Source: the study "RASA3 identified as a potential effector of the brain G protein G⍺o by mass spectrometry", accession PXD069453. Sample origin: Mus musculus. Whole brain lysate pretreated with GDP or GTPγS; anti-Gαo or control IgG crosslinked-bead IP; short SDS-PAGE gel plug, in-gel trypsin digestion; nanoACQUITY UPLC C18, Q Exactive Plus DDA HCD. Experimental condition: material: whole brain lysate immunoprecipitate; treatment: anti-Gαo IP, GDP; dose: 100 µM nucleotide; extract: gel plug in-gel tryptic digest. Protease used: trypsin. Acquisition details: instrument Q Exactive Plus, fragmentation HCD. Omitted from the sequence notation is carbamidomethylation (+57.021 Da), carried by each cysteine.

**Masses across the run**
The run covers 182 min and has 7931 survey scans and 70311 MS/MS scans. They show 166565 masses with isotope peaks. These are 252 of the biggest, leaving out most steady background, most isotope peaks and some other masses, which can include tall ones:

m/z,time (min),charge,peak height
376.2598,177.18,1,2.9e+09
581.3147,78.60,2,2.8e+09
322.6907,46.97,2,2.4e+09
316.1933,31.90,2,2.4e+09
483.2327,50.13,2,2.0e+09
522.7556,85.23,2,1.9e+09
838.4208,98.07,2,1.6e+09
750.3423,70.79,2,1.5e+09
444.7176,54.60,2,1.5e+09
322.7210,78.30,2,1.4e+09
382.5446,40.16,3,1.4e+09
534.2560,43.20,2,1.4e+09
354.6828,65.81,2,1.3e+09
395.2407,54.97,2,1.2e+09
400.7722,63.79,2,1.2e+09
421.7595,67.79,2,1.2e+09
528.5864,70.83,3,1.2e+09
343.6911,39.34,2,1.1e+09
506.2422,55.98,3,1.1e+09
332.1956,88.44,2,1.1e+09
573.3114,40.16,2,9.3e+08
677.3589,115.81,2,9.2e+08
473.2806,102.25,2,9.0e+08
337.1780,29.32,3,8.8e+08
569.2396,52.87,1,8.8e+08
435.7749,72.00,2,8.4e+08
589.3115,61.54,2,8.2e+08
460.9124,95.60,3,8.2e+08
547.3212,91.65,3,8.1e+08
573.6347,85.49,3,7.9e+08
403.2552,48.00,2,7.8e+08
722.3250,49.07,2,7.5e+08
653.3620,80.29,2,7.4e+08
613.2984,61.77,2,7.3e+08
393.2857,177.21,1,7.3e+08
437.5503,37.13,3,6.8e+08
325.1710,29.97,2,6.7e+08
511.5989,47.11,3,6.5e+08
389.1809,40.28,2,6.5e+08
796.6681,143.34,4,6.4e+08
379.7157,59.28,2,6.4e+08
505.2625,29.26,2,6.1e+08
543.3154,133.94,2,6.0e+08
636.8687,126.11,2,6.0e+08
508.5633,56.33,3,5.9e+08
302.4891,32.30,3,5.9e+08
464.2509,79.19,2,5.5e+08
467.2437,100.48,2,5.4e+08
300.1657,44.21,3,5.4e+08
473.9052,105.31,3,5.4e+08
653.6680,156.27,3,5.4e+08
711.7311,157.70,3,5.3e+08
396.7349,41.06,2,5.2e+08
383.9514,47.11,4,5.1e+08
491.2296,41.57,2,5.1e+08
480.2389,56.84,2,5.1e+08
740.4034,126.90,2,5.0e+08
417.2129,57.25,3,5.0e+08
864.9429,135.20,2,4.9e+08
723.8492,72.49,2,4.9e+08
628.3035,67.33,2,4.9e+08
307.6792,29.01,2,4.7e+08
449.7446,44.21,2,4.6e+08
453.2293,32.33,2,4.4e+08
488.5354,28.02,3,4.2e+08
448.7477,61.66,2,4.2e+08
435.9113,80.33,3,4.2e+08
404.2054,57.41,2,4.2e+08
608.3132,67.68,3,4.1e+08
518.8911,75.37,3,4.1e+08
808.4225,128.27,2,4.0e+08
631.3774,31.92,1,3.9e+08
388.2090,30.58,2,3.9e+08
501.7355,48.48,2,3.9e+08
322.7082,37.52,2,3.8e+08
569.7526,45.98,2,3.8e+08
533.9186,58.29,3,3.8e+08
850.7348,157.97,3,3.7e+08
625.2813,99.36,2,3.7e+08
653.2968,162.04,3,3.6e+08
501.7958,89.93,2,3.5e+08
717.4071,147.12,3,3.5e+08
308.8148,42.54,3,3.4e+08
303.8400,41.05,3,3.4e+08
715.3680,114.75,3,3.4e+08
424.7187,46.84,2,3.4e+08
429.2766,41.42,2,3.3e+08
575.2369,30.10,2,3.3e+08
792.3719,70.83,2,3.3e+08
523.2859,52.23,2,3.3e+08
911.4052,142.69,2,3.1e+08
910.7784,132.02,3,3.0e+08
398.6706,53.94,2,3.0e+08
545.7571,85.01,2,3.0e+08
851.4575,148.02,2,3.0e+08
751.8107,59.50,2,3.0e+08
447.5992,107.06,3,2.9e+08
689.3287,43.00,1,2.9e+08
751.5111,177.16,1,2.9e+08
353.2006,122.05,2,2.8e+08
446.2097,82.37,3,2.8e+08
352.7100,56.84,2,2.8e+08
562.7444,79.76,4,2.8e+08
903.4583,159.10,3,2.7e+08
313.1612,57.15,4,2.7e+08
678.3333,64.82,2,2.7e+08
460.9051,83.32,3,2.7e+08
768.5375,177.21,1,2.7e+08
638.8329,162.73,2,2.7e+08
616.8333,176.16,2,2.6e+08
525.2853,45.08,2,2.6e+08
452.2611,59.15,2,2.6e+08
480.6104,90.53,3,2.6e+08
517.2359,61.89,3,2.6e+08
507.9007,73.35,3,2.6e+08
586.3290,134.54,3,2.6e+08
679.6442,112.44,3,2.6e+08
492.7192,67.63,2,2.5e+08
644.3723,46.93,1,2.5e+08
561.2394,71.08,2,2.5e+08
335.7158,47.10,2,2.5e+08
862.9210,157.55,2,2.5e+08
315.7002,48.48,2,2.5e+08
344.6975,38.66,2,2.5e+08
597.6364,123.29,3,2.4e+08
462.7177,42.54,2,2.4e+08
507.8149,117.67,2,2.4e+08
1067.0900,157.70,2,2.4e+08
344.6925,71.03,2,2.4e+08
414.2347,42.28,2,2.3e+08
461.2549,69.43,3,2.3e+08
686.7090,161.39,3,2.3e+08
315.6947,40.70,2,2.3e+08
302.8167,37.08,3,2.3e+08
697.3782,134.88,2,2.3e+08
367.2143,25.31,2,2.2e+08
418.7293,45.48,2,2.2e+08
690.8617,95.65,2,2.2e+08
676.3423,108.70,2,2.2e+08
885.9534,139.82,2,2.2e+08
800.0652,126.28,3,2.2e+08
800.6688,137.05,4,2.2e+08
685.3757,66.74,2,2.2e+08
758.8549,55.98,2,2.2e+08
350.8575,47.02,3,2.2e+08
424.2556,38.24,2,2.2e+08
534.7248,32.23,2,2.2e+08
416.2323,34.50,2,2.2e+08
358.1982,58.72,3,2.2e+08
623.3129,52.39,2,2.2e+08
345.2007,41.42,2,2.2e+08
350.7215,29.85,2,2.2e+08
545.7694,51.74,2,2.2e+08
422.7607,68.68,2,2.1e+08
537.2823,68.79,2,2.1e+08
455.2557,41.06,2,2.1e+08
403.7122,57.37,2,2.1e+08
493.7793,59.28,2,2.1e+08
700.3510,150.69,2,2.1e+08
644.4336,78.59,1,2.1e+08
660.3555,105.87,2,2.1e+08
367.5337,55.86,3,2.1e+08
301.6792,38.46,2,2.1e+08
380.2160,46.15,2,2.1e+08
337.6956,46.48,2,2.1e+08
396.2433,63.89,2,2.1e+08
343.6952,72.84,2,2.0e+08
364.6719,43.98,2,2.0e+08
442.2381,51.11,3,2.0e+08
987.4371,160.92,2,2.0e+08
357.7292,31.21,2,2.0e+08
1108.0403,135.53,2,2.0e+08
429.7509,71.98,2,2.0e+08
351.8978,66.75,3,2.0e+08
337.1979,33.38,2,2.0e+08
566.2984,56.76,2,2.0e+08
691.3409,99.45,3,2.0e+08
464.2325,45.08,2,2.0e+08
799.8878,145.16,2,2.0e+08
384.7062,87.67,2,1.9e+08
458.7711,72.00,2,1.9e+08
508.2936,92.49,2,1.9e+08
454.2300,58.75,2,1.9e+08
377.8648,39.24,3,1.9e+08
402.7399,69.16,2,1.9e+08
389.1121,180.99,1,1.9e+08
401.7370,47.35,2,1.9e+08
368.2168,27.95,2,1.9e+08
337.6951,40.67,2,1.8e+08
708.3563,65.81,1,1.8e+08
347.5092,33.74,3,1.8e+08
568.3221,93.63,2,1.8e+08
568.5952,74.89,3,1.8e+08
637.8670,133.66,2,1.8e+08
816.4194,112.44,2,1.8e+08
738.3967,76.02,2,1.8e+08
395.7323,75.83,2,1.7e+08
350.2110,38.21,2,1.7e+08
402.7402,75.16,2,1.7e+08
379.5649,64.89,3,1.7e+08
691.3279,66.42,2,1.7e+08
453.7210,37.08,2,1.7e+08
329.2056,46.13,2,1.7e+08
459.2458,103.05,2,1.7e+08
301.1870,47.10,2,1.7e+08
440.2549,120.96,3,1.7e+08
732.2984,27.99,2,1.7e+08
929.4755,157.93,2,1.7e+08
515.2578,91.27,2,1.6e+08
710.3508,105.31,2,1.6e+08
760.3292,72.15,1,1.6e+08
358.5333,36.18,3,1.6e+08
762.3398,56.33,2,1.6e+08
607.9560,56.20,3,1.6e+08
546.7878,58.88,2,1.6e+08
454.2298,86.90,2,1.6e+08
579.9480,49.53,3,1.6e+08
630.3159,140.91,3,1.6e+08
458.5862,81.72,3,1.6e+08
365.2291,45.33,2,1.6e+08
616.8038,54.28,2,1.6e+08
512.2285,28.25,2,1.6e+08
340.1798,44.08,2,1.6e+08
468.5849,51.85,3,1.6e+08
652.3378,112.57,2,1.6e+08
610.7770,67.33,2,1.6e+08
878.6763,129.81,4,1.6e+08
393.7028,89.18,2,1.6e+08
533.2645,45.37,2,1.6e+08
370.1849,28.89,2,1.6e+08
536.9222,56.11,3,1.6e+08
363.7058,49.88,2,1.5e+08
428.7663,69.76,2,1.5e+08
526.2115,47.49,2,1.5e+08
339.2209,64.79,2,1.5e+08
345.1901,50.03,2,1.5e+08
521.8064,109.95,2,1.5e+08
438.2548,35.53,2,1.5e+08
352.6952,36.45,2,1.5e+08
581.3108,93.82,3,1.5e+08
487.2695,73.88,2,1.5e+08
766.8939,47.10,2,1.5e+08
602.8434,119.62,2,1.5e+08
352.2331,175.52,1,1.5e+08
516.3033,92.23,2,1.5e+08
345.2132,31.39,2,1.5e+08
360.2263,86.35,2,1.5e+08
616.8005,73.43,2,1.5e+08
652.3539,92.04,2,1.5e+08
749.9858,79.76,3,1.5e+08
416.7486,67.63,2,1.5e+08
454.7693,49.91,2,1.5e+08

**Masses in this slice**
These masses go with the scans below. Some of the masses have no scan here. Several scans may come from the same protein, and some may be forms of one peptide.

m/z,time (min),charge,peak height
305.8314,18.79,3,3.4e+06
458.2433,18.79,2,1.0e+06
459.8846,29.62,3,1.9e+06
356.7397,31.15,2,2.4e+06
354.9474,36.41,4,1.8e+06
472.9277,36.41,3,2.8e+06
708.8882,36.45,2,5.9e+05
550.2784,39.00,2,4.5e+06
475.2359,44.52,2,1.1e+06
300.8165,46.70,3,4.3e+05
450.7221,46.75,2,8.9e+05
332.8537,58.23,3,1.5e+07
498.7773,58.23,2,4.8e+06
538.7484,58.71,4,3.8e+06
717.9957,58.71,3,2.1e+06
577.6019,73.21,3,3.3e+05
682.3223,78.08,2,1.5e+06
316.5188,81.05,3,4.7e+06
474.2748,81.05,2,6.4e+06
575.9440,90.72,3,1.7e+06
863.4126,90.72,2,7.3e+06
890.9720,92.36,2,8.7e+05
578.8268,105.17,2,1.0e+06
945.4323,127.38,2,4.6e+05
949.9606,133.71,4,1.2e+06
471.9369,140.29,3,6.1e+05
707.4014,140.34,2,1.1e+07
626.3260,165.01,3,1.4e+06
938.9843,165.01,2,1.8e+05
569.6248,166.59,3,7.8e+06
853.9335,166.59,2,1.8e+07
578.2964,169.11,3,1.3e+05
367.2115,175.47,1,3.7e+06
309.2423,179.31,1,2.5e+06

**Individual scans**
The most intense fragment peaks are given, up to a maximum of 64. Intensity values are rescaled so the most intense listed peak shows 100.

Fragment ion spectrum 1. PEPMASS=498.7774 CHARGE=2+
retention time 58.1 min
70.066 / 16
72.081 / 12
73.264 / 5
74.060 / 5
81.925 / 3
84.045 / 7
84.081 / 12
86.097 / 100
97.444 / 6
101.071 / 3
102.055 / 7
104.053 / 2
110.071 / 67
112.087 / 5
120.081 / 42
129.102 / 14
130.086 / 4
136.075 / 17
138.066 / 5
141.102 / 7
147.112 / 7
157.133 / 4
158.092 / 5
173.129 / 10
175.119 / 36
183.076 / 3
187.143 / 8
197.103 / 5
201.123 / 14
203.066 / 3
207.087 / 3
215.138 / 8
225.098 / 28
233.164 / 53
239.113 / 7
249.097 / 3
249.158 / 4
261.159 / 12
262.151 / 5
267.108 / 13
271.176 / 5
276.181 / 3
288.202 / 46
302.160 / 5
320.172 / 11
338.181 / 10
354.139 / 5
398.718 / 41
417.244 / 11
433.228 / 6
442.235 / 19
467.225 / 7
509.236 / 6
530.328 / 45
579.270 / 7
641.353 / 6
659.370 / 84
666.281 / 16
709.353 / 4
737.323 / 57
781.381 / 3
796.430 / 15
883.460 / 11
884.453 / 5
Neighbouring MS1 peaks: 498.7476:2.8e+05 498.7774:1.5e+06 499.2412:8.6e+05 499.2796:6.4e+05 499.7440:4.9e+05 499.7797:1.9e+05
Peptide matches:
1) LSHELELR, probability 99%
Source protein: Spectrin beta chain (Sptbn2, Q68FG2)
Identified fragments:
immonium E-H2O	84.05
immonium L/I	86.10
immonium E	102.06
immonium H	110.07
immonium R-NH3	112.09
y1-NH3	158.09
a2	173.13
y1	175.12
int(SH-CO)	197.10
b2	201.12
int(SH-H2O)	207.09
int(SH)	225.10
int(HE-CO)	239.11
int(HE-H2O)	249.10
int(HE)	267.11
y2-NH3	271.18
y2	288.20
b3-H2O	320.17
b3	338.18
int(SHE)	354.14
y6 2+	398.72
y3	417.24
y7-H2O 2+	433.23
y7 2+	442.24
b4	467.23
int(HELE)	509.24
y4	530.33
y5	659.37
b6	709.35
y6	796.43
y7	883.46

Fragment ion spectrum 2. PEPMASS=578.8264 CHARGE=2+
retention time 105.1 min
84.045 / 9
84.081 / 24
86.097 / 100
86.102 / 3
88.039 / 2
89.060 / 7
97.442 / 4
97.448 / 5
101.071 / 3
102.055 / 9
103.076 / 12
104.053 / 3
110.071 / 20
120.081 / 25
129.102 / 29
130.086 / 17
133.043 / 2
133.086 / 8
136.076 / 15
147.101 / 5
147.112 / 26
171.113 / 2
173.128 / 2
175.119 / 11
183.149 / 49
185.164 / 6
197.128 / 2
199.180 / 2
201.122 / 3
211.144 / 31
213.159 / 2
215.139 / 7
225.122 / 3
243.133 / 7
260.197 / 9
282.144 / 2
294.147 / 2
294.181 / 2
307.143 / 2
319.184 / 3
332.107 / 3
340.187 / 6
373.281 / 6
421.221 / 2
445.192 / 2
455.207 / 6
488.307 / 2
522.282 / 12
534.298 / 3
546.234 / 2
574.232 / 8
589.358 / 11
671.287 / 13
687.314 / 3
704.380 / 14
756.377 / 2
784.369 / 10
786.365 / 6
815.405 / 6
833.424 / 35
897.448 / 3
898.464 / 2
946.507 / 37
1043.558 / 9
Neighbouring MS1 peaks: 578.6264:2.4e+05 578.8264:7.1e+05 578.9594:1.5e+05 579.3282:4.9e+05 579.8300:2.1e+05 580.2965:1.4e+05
Peptide matches:
1) LPLEDTDIIK, probability 99%
Source protein: Rho guanine nucleotide exchange factor 17 (Arhgef17, Q80U35)
Identified fragments:
immonium E-H2O	84.05
immonium K-NH3	84.08
immonium L/I	86.10
immonium D	88.04
immonium E	102.06
y1-H2O	129.10
y1-NH3	130.09
y1	147.11
a2	183.15
b2	211.14
int(LE-CO)	215.14
int(LE-H2O)	225.12
int(LE)	243.13
y2	260.20
int(DTD)	332.11
int(PLE)	340.19
y3	373.28
int(DTDI)	445.19
y4	488.31
y9 2+	522.28
y5	589.36
int(PLEDTD)	671.29
y6	704.38
a7	756.38
b7	784.37
y7-H2O	815.41
y7	833.42
b8	897.45
y8	946.51
y9	1043.56

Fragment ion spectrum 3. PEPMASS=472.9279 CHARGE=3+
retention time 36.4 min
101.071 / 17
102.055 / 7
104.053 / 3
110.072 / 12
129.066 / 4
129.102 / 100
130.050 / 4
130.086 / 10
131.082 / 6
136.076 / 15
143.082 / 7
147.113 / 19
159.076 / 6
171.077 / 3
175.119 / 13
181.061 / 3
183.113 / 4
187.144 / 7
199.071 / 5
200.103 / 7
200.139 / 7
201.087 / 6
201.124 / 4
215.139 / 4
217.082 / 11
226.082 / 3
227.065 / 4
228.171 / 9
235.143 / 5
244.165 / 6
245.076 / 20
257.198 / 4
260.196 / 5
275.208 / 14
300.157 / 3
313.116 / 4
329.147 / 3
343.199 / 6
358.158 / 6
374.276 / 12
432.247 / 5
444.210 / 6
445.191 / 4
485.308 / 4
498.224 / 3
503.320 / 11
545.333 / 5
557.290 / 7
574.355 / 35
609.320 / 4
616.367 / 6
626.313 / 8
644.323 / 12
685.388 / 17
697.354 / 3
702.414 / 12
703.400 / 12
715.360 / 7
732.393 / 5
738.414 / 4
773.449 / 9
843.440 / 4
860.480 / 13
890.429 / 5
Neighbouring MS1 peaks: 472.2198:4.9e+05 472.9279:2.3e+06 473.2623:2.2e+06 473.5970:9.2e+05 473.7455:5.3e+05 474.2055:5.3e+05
Peptide matches:
1) AKDELSAQAEVKK, probability 99%
Source protein: Spectrin beta chain (Sptbn2, Q68FG2)
Identified fragments:
immonium Q	101.07
immonium E	102.06
y1-H2O	129.10
y1-NH3	130.09
y1	147.11
b2-NH3	183.11
b2	200.14
y2-H2O	257.20
y2	275.21
int(AEV)	300.16
int(QAE)	329.15
y6-NH3 2+	343.20
int(DEL)	358.16
y3	374.28
b4	444.21
int(DELS)	445.19
y4-H2O	485.31
y4	503.32
b5	557.29
y5	574.36
y11 2+	609.32
b6-H2O	626.31
b6	644.32
y6-NH3	685.39
b7-H2O	697.35
y6	702.41
b7	715.36
y7	773.45
y8	860.48

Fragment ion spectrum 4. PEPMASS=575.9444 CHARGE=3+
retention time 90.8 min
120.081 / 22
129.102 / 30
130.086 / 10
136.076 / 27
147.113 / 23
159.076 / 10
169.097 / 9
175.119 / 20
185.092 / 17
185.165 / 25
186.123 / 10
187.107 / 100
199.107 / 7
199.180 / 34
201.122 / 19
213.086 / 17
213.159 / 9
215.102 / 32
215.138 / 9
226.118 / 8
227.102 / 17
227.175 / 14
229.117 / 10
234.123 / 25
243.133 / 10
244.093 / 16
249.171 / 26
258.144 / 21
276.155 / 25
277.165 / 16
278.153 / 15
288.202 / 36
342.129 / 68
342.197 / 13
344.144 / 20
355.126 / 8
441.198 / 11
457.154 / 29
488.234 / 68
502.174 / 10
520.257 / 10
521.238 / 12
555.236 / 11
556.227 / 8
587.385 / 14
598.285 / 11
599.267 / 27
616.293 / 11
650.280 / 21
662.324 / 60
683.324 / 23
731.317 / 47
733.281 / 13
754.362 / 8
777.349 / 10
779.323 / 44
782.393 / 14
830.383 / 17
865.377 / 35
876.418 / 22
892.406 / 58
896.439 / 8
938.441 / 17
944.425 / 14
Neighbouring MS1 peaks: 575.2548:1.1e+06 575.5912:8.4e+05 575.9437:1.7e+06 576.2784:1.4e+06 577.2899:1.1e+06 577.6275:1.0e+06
Peptide matches:
1) LLDPEDVNVDQPDEK, probability 99%
Source protein: Spectrin beta chain (Sptbn2, Q68FG2)
Identified fragments:
y1-H2O	129.10
y1-NH3	130.09
y1	147.11
a2	199.18
b2	227.18
y2-H2O	258.14
y2	276.16
int(DPE)	342.13
b3	342.20
int(EDV)	344.14
int(PEDV)	441.20
int(DPED)	457.15
y4	488.23
int(PEDVN)	555.24
y5-H2O	598.29
y5-NH3	599.27
y5	616.29
b6	683.32
y6	731.32
b7	782.39
y7	830.38
b8	896.44
y8	944.43

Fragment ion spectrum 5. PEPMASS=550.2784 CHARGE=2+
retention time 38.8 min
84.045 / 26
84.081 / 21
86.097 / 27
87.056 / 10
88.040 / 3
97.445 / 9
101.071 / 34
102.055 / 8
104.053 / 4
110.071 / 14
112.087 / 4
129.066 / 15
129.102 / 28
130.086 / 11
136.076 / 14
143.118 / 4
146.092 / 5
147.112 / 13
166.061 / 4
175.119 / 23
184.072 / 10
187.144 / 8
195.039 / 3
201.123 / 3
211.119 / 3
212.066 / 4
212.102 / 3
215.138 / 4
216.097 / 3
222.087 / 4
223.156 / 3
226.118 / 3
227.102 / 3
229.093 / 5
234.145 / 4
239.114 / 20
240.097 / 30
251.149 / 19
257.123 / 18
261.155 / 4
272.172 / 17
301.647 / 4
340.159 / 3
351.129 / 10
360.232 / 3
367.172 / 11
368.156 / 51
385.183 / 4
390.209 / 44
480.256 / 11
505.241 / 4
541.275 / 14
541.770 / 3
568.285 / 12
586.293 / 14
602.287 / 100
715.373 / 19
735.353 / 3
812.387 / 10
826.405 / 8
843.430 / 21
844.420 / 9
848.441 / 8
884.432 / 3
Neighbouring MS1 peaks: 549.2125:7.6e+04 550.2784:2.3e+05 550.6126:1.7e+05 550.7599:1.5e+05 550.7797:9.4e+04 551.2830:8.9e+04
Peptide matches:
1) QQQLPDGTGR, probability 99%
Source protein: Spectrin beta chain (Sptbn2, Q68FG2)
Identified fragments:
immonium Q-NH3	84.05
immonium L/I	86.10
immonium D	88.04
a1	101.07
immonium R-NH3	112.09
y1	175.12
int(GTG)	216.10
b2-H2O	239.11
b2-NH3	240.10
b2	257.12
y6 2+	301.65
b3-H2O	367.17
b3-NH3	368.16
b3	385.18
y4	390.21
b4-H2O	480.26
y5	505.24
p-H2O 2+	541.28
p-NH3 2+	541.77
y6	602.29
y7	715.37
y8-NH3	826.41
y8	843.43

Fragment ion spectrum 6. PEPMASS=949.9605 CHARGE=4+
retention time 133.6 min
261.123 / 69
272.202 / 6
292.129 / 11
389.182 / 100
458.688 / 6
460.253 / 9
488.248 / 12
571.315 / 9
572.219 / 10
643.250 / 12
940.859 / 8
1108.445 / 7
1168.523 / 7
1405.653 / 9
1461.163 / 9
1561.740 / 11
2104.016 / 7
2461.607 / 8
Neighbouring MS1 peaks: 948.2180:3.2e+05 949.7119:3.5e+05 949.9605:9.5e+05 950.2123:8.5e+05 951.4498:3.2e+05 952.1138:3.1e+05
Peptide matches: not identified

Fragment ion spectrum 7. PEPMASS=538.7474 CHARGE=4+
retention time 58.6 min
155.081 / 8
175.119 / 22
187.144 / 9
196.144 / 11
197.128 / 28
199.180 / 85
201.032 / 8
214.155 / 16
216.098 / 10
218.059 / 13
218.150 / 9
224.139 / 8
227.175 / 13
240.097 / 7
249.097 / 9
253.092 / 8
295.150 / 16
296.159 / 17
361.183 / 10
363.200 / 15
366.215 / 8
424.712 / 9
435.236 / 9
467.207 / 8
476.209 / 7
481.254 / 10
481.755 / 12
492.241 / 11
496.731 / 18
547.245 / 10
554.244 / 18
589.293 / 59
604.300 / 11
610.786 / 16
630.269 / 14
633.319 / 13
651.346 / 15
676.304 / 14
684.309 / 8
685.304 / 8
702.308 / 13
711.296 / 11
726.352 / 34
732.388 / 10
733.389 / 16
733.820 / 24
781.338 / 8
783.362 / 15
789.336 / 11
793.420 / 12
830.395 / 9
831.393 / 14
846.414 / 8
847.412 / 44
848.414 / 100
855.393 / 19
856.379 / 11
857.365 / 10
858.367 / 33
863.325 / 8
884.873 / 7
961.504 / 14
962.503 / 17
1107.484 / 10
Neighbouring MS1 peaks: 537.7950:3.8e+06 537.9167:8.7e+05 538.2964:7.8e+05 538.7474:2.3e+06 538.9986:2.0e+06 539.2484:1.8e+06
Peptide matches:
1) QLAASSQDMIDHEHPESTR, probability 99%
Source protein: Spectrin beta chain (Sptbn2, Q68FG2)
Identified fragments:
y1	175.12
a2	214.16
b2-H2O	224.14
y5 2+	295.15
b3-NH3	296.16
y3	363.20
b4-H2O	366.22
y4	492.24
y8 2+	496.73
y9 2+	554.24
y5	589.29
y10 2+	610.79
y11 2+	676.30
y6	726.35
y12 2+	733.82
b8-H2O	783.36
y13-NH3 2+	789.34
y7	855.39
y15 2+	884.87
y9	1107.48

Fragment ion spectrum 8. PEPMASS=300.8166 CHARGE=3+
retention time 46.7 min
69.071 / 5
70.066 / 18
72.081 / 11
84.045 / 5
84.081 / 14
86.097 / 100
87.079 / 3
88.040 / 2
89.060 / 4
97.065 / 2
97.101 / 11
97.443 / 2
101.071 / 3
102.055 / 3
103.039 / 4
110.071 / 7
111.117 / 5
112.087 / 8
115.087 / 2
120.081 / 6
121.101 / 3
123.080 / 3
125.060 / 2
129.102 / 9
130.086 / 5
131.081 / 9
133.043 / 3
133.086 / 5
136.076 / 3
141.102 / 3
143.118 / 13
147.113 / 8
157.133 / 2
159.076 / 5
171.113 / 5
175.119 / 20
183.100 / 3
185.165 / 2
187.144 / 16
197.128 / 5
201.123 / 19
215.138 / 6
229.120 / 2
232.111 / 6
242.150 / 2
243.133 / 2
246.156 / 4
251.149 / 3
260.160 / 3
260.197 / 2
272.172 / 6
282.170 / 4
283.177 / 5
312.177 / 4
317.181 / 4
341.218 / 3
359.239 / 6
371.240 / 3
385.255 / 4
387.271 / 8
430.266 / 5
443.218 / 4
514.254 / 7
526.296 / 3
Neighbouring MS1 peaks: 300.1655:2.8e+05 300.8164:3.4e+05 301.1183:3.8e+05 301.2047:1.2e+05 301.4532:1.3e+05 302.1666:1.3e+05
Peptide matches:
1) DLSAAMHR, probability 95%
Source protein: Rho guanine nucleotide exchange factor 17 (Arhgef17, Q80U35)
Identified fragments:
immonium L/I	86.10
a1	88.04
immonium H	110.07
immonium R-NH3	112.09
y1	175.12
a2	201.12
b2	229.12
y2	312.18
y3	443.22
y4	514.25

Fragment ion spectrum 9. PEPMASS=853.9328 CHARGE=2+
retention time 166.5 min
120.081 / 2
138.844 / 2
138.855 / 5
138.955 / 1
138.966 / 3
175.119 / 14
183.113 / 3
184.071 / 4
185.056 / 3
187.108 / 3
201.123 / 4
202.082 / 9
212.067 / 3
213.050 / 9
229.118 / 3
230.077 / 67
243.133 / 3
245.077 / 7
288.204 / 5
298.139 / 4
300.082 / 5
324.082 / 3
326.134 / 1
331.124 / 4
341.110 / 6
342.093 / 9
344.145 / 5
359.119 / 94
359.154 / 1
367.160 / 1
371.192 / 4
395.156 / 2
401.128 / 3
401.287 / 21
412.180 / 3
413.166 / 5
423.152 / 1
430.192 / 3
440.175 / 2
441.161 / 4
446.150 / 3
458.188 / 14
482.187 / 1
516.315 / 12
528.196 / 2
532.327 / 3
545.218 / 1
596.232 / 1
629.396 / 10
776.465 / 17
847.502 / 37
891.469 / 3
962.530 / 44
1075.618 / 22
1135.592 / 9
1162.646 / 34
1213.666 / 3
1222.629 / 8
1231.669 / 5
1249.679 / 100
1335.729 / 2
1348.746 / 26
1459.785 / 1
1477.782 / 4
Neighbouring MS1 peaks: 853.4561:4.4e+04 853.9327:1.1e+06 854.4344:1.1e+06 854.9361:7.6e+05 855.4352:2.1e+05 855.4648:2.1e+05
Peptide matches:
1) NDEVSSLDAFLDLIR, probability 99%
Source protein: Excitatory amino acid transporter 2 (Slc1a2, P43006)
Identified fragments:
immonium F	120.08
y1	175.12
int(SL-H2O)	183.11
int(VS)	187.11
int(SL)	201.12
a2	202.08
b2-H2O	212.07
b2-NH3	213.05
int(EV)	229.12
b2	230.08
int(DE)	245.08
y2	288.20
int(DEV-H2O)	326.13
a3	331.12
b3-H2O	341.11
b3-NH3	342.09
int(DEV)	344.15
b3	359.12
y3	401.29
a4	430.19
b4-H2O	440.18
b4-NH3	441.16
b4	458.19
y4	516.32
b5-NH3	528.20
b5	545.22
y5	629.40
y6	776.47
y7	847.50
y8	962.53
y9	1075.62
y10	1162.65
y11-H2O	1231.67
y11	1249.68
y12	1348.75
y13-H2O	1459.79
y13	1477.78

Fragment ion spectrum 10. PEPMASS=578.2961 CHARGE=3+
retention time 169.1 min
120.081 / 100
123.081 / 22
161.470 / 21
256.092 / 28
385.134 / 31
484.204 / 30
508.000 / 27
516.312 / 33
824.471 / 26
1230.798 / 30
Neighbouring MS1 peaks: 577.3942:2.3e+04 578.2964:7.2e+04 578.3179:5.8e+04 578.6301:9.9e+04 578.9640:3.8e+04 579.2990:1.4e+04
Peptide matches:
1) (+26.02)-NDEVSSLDAFLDLIR, probability 40%
Source protein: Excitatory amino acid transporter 2 (Slc1a2, P43006), if the peptide is right
Identified fragments:
immonium F	120.08
b2	256.09
b3	385.13
b4	484.20
y4	516.31

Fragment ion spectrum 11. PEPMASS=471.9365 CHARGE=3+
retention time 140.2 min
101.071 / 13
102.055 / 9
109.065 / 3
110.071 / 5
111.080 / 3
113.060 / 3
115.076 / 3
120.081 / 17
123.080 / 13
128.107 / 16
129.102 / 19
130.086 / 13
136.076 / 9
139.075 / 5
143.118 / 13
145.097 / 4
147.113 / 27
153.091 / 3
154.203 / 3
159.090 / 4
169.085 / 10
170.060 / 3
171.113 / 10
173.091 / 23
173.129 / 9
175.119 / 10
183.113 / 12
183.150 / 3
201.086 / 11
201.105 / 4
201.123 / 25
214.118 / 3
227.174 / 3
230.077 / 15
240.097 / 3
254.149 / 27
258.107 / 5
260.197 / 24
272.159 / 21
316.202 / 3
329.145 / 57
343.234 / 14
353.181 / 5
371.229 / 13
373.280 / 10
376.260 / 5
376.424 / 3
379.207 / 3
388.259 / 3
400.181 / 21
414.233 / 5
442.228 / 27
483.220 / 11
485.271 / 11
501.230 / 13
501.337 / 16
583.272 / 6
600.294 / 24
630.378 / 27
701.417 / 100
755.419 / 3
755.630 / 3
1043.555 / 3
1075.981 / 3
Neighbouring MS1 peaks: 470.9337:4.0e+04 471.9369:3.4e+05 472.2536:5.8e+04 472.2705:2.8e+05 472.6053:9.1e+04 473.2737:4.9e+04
Peptide matches:
1) VTAVNDIAEQLLK, probability 99%
Source protein: Spectrin beta chain (Sptbn2, Q68FG2)
Identified fragments:
immonium Q	101.07
immonium E	102.06
y1-H2O	129.10
y1-NH3	130.09
int(AV-CO)	143.12
int(TA-CO)	145.10
y1	147.11
int(AV)	171.11
int(TA)	173.09
a2	173.13
b2-H2O	183.11
int(AE)	201.09
b2	201.12
int(VN)	214.12
int(LL)	227.17
int(ND)	230.08
int(EQ-H2O)	240.10
b3-H2O	254.15
int(EQ)	258.11
y2	260.20
b3	272.16
int(VND)	329.15
a4	343.23
b4	371.23
y3	373.28
int(AVND)	400.18
int(VNDI)	442.23
b5	485.27
y4	501.34
b6-NH3	583.27
b6	600.29
y5	630.38
y6	701.42

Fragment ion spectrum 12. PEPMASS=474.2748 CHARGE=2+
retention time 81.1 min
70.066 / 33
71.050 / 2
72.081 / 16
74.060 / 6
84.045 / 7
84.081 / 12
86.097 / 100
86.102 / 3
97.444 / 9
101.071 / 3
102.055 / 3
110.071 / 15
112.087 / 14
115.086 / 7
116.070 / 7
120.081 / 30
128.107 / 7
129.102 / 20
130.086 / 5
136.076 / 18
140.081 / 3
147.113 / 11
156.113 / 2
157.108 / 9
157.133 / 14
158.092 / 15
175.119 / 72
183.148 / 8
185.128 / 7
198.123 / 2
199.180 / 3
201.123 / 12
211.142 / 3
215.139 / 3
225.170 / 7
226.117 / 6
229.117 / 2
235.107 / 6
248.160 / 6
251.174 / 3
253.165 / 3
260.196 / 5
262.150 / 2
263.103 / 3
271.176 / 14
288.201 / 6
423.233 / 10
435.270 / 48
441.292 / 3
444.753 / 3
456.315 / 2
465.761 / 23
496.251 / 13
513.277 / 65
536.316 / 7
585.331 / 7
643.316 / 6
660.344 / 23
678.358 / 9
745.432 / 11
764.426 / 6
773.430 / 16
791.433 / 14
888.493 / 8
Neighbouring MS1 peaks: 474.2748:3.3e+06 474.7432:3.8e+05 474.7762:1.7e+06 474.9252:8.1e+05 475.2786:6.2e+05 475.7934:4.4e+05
Peptide matches:
1) RLQDFLR, probability 98%
Source protein: Spectrin beta chain (Sptbn2, Q68FG2)
Identified fragments:
immonium Q-NH3	84.05
immonium L/I	86.10
immonium Q	101.07
immonium R-NH3	112.09
immonium F	120.08
y1-H2O	157.11
y1-NH3	158.09
y1	175.12
int(DF-CO)	235.11
b2-NH3	253.17
int(DF)	263.10
y2-NH3	271.18
y2	288.20
y3	435.27
p-NH3 2+	465.76
b4-NH3	496.25
b4	513.28
b5-NH3	643.32
b5	660.34
y5	678.36
a6	745.43
b6	773.43
y6	791.43

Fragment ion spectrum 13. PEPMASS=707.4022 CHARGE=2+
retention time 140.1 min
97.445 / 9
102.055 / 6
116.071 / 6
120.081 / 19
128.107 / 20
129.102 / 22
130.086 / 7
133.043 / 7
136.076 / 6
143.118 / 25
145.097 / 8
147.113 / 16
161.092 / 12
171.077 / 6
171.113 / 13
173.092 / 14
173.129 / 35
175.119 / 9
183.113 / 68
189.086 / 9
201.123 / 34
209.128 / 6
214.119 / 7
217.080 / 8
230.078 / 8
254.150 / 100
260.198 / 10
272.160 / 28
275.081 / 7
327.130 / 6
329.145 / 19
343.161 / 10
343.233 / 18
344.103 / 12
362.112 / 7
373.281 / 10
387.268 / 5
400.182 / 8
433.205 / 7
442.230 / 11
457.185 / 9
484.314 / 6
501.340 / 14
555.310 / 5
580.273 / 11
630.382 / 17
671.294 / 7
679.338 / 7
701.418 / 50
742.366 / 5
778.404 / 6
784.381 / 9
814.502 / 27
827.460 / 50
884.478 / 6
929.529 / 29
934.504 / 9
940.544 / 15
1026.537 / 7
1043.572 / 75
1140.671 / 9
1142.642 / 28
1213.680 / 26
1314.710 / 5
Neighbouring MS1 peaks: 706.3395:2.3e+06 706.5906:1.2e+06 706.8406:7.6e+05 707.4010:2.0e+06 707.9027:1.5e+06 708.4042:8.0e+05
The same neutral mass as scan 11, at another charge and at about the same time. Shared peaks include scan 11's b2, b3, y1, y2, y3, y4, y5 and y6.
Peptide matches:
1) VTAVNDIAEQLLK, probability 99%
Source protein: Spectrin beta chain (Sptbn2, Q68FG2)
Identified fragments:
immonium E	102.06
y1-H2O	129.10
y1-NH3	130.09
int(AV-CO)	143.12
int(TA-CO)	145.10
y1	147.11
int(AV)	171.11
int(TA)	173.09
a2	173.13
b2-H2O	183.11
b2	201.12
int(VN)	214.12
int(ND)	230.08
b3-H2O	254.15
y2	260.20
b3	272.16
int(VND)	329.15
int(NDI)	343.16
y3	373.28
int(AVND)	400.18
int(VNDI)	442.23
y4-NH3	484.31
y4	501.34
y5	630.38
y6	701.42
y7	814.50
y8	929.53
y9-NH3	1026.54
y9	1043.57
y10	1142.64
y11	1213.68

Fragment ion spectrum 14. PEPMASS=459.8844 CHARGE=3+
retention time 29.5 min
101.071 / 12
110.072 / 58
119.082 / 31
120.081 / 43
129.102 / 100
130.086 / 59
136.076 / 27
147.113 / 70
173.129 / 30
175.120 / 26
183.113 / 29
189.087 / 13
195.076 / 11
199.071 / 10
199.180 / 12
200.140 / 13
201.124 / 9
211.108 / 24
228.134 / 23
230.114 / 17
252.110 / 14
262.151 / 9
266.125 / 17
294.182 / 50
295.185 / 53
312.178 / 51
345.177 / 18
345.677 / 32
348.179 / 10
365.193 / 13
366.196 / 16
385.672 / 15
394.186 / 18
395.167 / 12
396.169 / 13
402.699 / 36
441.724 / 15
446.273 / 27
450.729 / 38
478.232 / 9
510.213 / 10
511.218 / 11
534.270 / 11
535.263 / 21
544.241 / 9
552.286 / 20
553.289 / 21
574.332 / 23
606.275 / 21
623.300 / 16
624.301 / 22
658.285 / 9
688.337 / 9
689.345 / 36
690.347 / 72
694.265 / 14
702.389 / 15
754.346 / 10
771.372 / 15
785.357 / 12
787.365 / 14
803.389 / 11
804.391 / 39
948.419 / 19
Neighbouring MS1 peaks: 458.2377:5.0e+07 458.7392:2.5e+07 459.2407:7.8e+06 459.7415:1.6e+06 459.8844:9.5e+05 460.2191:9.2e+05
Peptide matches:
1) TQSIYDDKN(+0.98)HR, probability 40%
Source protein: Excitatory amino acid transporter 2 (Slc1a2, P43006), if the peptide is right
Identified fragments:
immonium Q	101.07
immonium H	110.07
immonium Y	136.08
y1	175.12
b2	230.11
y2	312.18
y6	785.36
y7	948.42

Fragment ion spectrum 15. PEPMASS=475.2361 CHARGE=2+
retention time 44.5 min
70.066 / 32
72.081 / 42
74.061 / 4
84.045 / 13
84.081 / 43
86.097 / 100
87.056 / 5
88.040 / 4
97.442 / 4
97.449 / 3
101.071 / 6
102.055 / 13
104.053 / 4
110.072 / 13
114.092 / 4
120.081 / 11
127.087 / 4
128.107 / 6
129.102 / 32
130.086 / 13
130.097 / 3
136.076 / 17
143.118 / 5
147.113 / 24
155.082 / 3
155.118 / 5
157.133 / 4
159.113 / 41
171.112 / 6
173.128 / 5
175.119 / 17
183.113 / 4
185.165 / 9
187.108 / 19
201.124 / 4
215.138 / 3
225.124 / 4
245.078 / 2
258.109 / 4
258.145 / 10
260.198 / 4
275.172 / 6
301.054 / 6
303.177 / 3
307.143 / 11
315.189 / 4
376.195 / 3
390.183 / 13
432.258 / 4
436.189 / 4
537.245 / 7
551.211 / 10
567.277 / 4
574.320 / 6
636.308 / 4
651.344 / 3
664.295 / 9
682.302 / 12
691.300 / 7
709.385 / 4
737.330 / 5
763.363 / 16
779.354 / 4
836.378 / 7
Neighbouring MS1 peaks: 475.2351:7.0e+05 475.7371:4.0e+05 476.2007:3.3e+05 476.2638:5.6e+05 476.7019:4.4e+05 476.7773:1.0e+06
Peptide matches:
1) SVVIDECK, probability 99%
Source protein: Excitatory amino acid transporter 2 (Slc1a2, P43006)
Identified fragments:
immonium V	72.08
immonium E-H2O	84.05
immonium K-NH3	84.08
immonium L/I	86.10
immonium D	88.04
immonium E	102.06
y1-H2O	129.10
y1-NH3	130.09
y1	147.11
a2	159.11
b2	187.11
int(DE)	245.08
y2	307.14
y3	436.19
y4	551.21
y5	664.30
y6	763.36

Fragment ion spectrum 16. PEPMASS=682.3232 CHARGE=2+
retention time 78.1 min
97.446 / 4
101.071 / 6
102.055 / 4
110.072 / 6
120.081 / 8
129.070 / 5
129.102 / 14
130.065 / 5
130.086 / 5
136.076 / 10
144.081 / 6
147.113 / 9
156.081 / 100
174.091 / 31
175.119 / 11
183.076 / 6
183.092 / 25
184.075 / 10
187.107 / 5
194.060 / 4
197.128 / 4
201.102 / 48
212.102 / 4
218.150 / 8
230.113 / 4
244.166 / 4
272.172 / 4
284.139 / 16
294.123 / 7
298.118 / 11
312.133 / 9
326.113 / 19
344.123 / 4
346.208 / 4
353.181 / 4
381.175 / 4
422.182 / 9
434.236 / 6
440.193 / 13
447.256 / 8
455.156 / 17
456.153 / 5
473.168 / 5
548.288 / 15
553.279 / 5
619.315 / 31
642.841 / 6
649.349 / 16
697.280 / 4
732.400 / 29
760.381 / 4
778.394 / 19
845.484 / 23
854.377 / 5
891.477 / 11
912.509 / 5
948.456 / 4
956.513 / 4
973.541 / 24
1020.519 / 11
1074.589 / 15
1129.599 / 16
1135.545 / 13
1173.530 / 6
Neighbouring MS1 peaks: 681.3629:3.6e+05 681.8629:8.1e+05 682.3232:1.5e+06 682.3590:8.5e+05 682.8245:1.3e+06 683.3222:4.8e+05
Peptide matches:
1) (+42.01)-WDELETTTQAK, probability 90%
Source protein: Spectrin beta chain (Sptbn2, Q68FG2)
Identified fragments:
immonium Q	101.07
immonium E	102.06
y1-H2O	129.10
y1-NH3	130.09
y1	147.11
a1	201.10
y2	218.15
b2-H2O	326.11
b2	344.12
y3	346.21
y4	447.26
b3-H2O	455.16
b3	473.17
y6	649.35
b5-H2O	697.28
y7-H2O	760.38
y7	778.39
y8	891.48
y9	1020.52
y10	1135.55

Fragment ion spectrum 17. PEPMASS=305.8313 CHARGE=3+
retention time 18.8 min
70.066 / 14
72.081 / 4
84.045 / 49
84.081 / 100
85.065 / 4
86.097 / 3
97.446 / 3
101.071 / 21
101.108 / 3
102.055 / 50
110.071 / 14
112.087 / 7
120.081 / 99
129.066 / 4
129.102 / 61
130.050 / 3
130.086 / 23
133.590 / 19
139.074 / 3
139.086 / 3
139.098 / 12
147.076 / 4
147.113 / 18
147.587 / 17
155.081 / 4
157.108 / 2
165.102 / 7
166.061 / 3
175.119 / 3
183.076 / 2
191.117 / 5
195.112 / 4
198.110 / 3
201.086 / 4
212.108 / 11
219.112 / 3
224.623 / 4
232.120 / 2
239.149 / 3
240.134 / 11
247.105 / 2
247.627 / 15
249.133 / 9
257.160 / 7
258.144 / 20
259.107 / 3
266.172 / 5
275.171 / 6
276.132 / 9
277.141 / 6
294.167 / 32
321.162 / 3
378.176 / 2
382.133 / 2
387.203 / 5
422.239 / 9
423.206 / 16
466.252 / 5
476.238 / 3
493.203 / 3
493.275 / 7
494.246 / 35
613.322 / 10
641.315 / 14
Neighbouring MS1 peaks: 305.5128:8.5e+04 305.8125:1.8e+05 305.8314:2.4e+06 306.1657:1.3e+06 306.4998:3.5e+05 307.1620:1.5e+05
Peptide matches:
1) RHEAFQK, probability 99%
Source protein: Spectrin beta chain (Sptbn2, Q68FG2)
Identified fragments:
immonium E-H2O	84.05
immonium K-NH3	84.08
immonium Q	101.07
immonium K	101.11
immonium E	102.06
immonium H	110.07
immonium R-NH3	112.09
immonium F	120.08
y1-H2O	129.10
y1-NH3	130.09
b2-NH3 2+	139.07
y1	147.11
b2 2+	147.59
int(EA-H2O)	183.08
int(AF-CO)	191.12
int(EA)	201.09
b3 2+	212.11
int(AF)	219.11
b4 2+	247.63
y2-H2O	257.16
y2-NH3	258.14
a2	266.17
y2	275.17
int(FQ)	276.13
b2-NH3	277.14
b2	294.17
b5 2+	321.16
y3	422.24
b3	423.21
a4	466.25
b4-H2O	476.24
y4	493.28
b4	494.25
a5	613.32
b5	641.32

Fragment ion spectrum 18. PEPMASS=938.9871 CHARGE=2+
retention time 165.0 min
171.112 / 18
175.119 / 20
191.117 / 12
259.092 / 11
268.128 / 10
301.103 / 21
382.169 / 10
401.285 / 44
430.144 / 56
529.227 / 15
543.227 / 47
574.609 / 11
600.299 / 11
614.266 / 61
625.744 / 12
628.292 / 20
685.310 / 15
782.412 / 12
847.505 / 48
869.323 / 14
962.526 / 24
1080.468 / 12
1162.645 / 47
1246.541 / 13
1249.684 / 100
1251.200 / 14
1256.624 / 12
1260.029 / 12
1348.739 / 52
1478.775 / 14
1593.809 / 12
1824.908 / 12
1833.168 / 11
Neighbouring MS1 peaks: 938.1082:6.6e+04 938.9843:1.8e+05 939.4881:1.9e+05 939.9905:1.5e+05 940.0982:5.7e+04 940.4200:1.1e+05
Relative to scan 9, the neutral mass is about 170.11 Da heavier. The peaks in common include that scan's y1, y3, y7, y8, y10, y11 and y12. Shifted by that mass: scan 9's b3 to 529.23 (b4 here), b4 to 628.29 (b5 here).
Peptide matches:
1) (+42.01)-KNDEVSSLDAFLDLIR, probability 90%
Source protein: Excitatory amino acid transporter 2 (Slc1a2, P43006)
Identified fragments:
b1	171.11
y1	175.12
b2-NH3	268.13
b3-H2O	382.17
y3	401.29
b4	529.23
a5	600.30
b5	628.29
y7	847.51
y8	962.53
y10	1162.65
y11	1249.68
y12	1348.74

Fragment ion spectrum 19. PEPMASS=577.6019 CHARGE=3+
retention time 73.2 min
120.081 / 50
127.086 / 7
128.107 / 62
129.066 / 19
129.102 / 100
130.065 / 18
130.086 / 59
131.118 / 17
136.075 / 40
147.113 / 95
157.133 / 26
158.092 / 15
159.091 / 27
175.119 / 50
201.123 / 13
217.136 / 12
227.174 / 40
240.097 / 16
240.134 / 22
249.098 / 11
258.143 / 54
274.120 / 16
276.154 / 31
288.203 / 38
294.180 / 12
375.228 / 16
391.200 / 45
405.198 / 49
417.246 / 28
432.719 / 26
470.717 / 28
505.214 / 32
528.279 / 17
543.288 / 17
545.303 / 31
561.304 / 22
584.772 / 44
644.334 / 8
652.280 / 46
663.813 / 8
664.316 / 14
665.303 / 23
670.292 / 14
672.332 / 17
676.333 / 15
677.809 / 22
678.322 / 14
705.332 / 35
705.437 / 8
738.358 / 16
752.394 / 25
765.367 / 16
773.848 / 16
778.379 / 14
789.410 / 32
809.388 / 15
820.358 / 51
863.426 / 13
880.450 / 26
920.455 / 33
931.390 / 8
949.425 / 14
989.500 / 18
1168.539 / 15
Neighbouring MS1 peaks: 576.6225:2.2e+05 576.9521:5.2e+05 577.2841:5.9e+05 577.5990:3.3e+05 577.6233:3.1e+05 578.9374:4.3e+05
Peptide matches:
1) EQQHFLQDCQELR, probability 99%
Source protein: Spectrin beta chain (Sptbn2, Q68FG2)
Identified fragments:
immonium F	120.08
y1-NH3	158.09
y1	175.12
b2-H2O	240.10
y2	288.20
y3	417.25
b4-H2O	505.21
y4-NH3	528.28
y4	545.30
b5-H2O	652.28
y10-H2O 2+	664.32
b5	670.29
y5	705.33
b6-H2O	765.37
y6	820.36
y7-NH3	931.39

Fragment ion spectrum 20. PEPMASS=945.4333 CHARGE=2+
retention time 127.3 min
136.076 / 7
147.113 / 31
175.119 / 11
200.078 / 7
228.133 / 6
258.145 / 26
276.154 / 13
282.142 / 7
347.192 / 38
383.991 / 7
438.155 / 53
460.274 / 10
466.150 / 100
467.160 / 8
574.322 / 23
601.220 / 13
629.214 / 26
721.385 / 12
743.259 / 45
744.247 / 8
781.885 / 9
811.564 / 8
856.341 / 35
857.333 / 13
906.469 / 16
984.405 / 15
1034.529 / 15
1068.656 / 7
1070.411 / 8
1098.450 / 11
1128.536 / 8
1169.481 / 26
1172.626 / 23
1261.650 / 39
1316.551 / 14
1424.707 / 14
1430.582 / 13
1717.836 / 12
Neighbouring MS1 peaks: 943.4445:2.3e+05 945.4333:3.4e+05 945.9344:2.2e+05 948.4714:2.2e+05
Peptide matches:
1) CN(-17.03)AHYNLQNAFNLAEK, probability 70%
Source protein: Spectrin beta chain (Sptbn2, Q68FG2), if the peptide is right
Identified fragments:
immonium Y	136.08
y1	147.11
int(NL)	228.13
y2-H2O	258.15
y2	276.15
y3	347.19
a4	438.16
y4	460.27
b4	466.15
y5	574.32
a5	601.22
b5	629.21
y6	721.39
b6	743.26
b7	856.34
y8	906.47
b8	984.41
y9	1034.53
b9	1098.45
b10	1169.48
y11	1261.65
b11	1316.55
y12	1424.71
b12	1430.58

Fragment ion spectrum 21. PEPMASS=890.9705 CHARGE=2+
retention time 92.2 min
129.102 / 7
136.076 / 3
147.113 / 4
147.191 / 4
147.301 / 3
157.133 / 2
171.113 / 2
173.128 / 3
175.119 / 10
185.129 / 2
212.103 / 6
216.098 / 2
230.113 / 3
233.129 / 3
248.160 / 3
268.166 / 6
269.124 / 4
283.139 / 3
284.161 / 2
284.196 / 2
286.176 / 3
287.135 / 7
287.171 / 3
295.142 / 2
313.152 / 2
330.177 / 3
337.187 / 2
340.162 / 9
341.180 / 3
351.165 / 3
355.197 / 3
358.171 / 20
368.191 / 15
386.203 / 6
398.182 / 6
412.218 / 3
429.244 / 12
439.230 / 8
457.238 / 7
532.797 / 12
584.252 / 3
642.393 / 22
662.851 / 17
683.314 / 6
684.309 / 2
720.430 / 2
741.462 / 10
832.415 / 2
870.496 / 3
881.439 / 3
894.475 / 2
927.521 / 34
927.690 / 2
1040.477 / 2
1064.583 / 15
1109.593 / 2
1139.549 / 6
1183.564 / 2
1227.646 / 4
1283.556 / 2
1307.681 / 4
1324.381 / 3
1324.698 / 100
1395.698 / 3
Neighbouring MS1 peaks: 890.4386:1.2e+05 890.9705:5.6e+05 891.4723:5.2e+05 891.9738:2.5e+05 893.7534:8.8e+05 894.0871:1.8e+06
Peptide matches:
1) AASAGVPYHGEVPVSLAR, probability 98%
Source protein: Spectrin beta chain (Sptbn2, Q68FG2)
Identified fragments:
immonium Y	136.08
int(LA-CO)	157.13
y1	175.12
int(LA)	185.13
b3-H2O	212.10
int(SAG)	216.10
b3	230.11
b4-H2O	283.14
int(PVS)	284.16
int(ASAG)	287.14
a5	330.18
b5-H2O	340.16
b5	358.17
int(PYH)	398.18
y4-NH3	429.24
b6-H2O	439.23
b6	457.24
y10 2+	532.80
y6	642.39
y12 2+	662.85
int(PYHGEV)	683.31
y7	741.46
y8	870.50
y9	927.52
b11	1040.48
y10	1064.58
b12	1139.55
y11	1227.65
y12-NH3	1307.68
y12	1324.70

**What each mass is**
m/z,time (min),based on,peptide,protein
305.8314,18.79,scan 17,RHEAFQK,Sptbn2
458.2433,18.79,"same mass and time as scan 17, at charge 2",RHEAFQK,Sptbn2
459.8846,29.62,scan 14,TQSIYDDKN(+0.98)HR (only a guess),"Slc1a2, if the peptide is right"
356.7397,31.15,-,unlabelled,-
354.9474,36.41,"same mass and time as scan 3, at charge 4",AKDELSAQAEVKK,Sptbn2
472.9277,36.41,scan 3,AKDELSAQAEVKK,Sptbn2
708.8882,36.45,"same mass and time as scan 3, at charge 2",AKDELSAQAEVKK,Sptbn2
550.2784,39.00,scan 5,QQQLPDGTGR,Sptbn2
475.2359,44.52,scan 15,SVVIDECK,Slc1a2
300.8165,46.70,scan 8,DLSAAMHR,Arhgef17
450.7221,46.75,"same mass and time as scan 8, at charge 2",DLSAAMHR,Arhgef17
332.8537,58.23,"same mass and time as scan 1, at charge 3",LSHELELR,Sptbn2
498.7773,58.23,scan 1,LSHELELR,Sptbn2
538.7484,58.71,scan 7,QLAASSQDMIDHEHPESTR,Sptbn2
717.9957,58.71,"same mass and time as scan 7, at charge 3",QLAASSQDMIDHEHPESTR,Sptbn2
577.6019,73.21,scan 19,EQQHFLQDCQELR,Sptbn2
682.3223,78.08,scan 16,(+42.01)-WDELETTTQAK,Sptbn2
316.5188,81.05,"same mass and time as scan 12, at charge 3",RLQDFLR,Sptbn2
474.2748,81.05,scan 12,RLQDFLR,Sptbn2
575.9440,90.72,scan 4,LLDPEDVNVDQPDEK,Sptbn2
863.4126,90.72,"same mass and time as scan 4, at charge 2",LLDPEDVNVDQPDEK,Sptbn2
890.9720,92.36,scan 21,AASAGVPYHGEVPVSLAR,Sptbn2
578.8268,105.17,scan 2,LPLEDTDIIK,Arhgef17
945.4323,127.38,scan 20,CN(-17.03)AHYNLQNAFNLAEK (uncertain),"Sptbn2, if the peptide is right"
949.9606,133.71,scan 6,unlabelled,-
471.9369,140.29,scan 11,VTAVNDIAEQLLK,Sptbn2
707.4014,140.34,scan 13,VTAVNDIAEQLLK,Sptbn2
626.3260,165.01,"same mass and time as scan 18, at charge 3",(+42.01)-KNDEVSSLDAFLDLIR,Slc1a2
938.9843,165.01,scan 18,(+42.01)-KNDEVSSLDAFLDLIR,Slc1a2
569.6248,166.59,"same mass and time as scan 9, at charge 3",NDEVSSLDAFLDLIR,Slc1a2
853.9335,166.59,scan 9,NDEVSSLDAFLDLIR,Slc1a2
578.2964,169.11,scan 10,(+26.02)-NDEVSSLDAFLDLIR (only a guess),"Slc1a2, if the peptide is right"
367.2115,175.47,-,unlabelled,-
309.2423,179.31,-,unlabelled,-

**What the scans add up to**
- Scans 1, 3, 4, 5, 7, 11, 12, 13, 16, 17, 19 and 21: 11 peptides of Spectrin beta chain (Sptbn2, Q68FG2). These scans cover residues 253-267, 908-920, 1066-1072, 1279-1291, 1365-1375, 1573-1580, 1617-1629, 1646-1664, 1821-1830, 2054-2060 and 2263-2280 of its 2388 residues. Scan 20 may belong here too.
- Scans 2 and 8: 2 peptides of Rho guanine nucleotide exchange factor 17 (Arhgef17, Q80U35). These scans cover residues 1346-1355 and 1403-1410 of its 2057 residues.
- Scans 9, 15 and 18: 3 peptides of Excitatory amino acid transporter 2 (Slc1a2, P43006). These scans cover residues 158-173 and 542-549 of its 572 residues. Scans 10 and 14 may belong here too.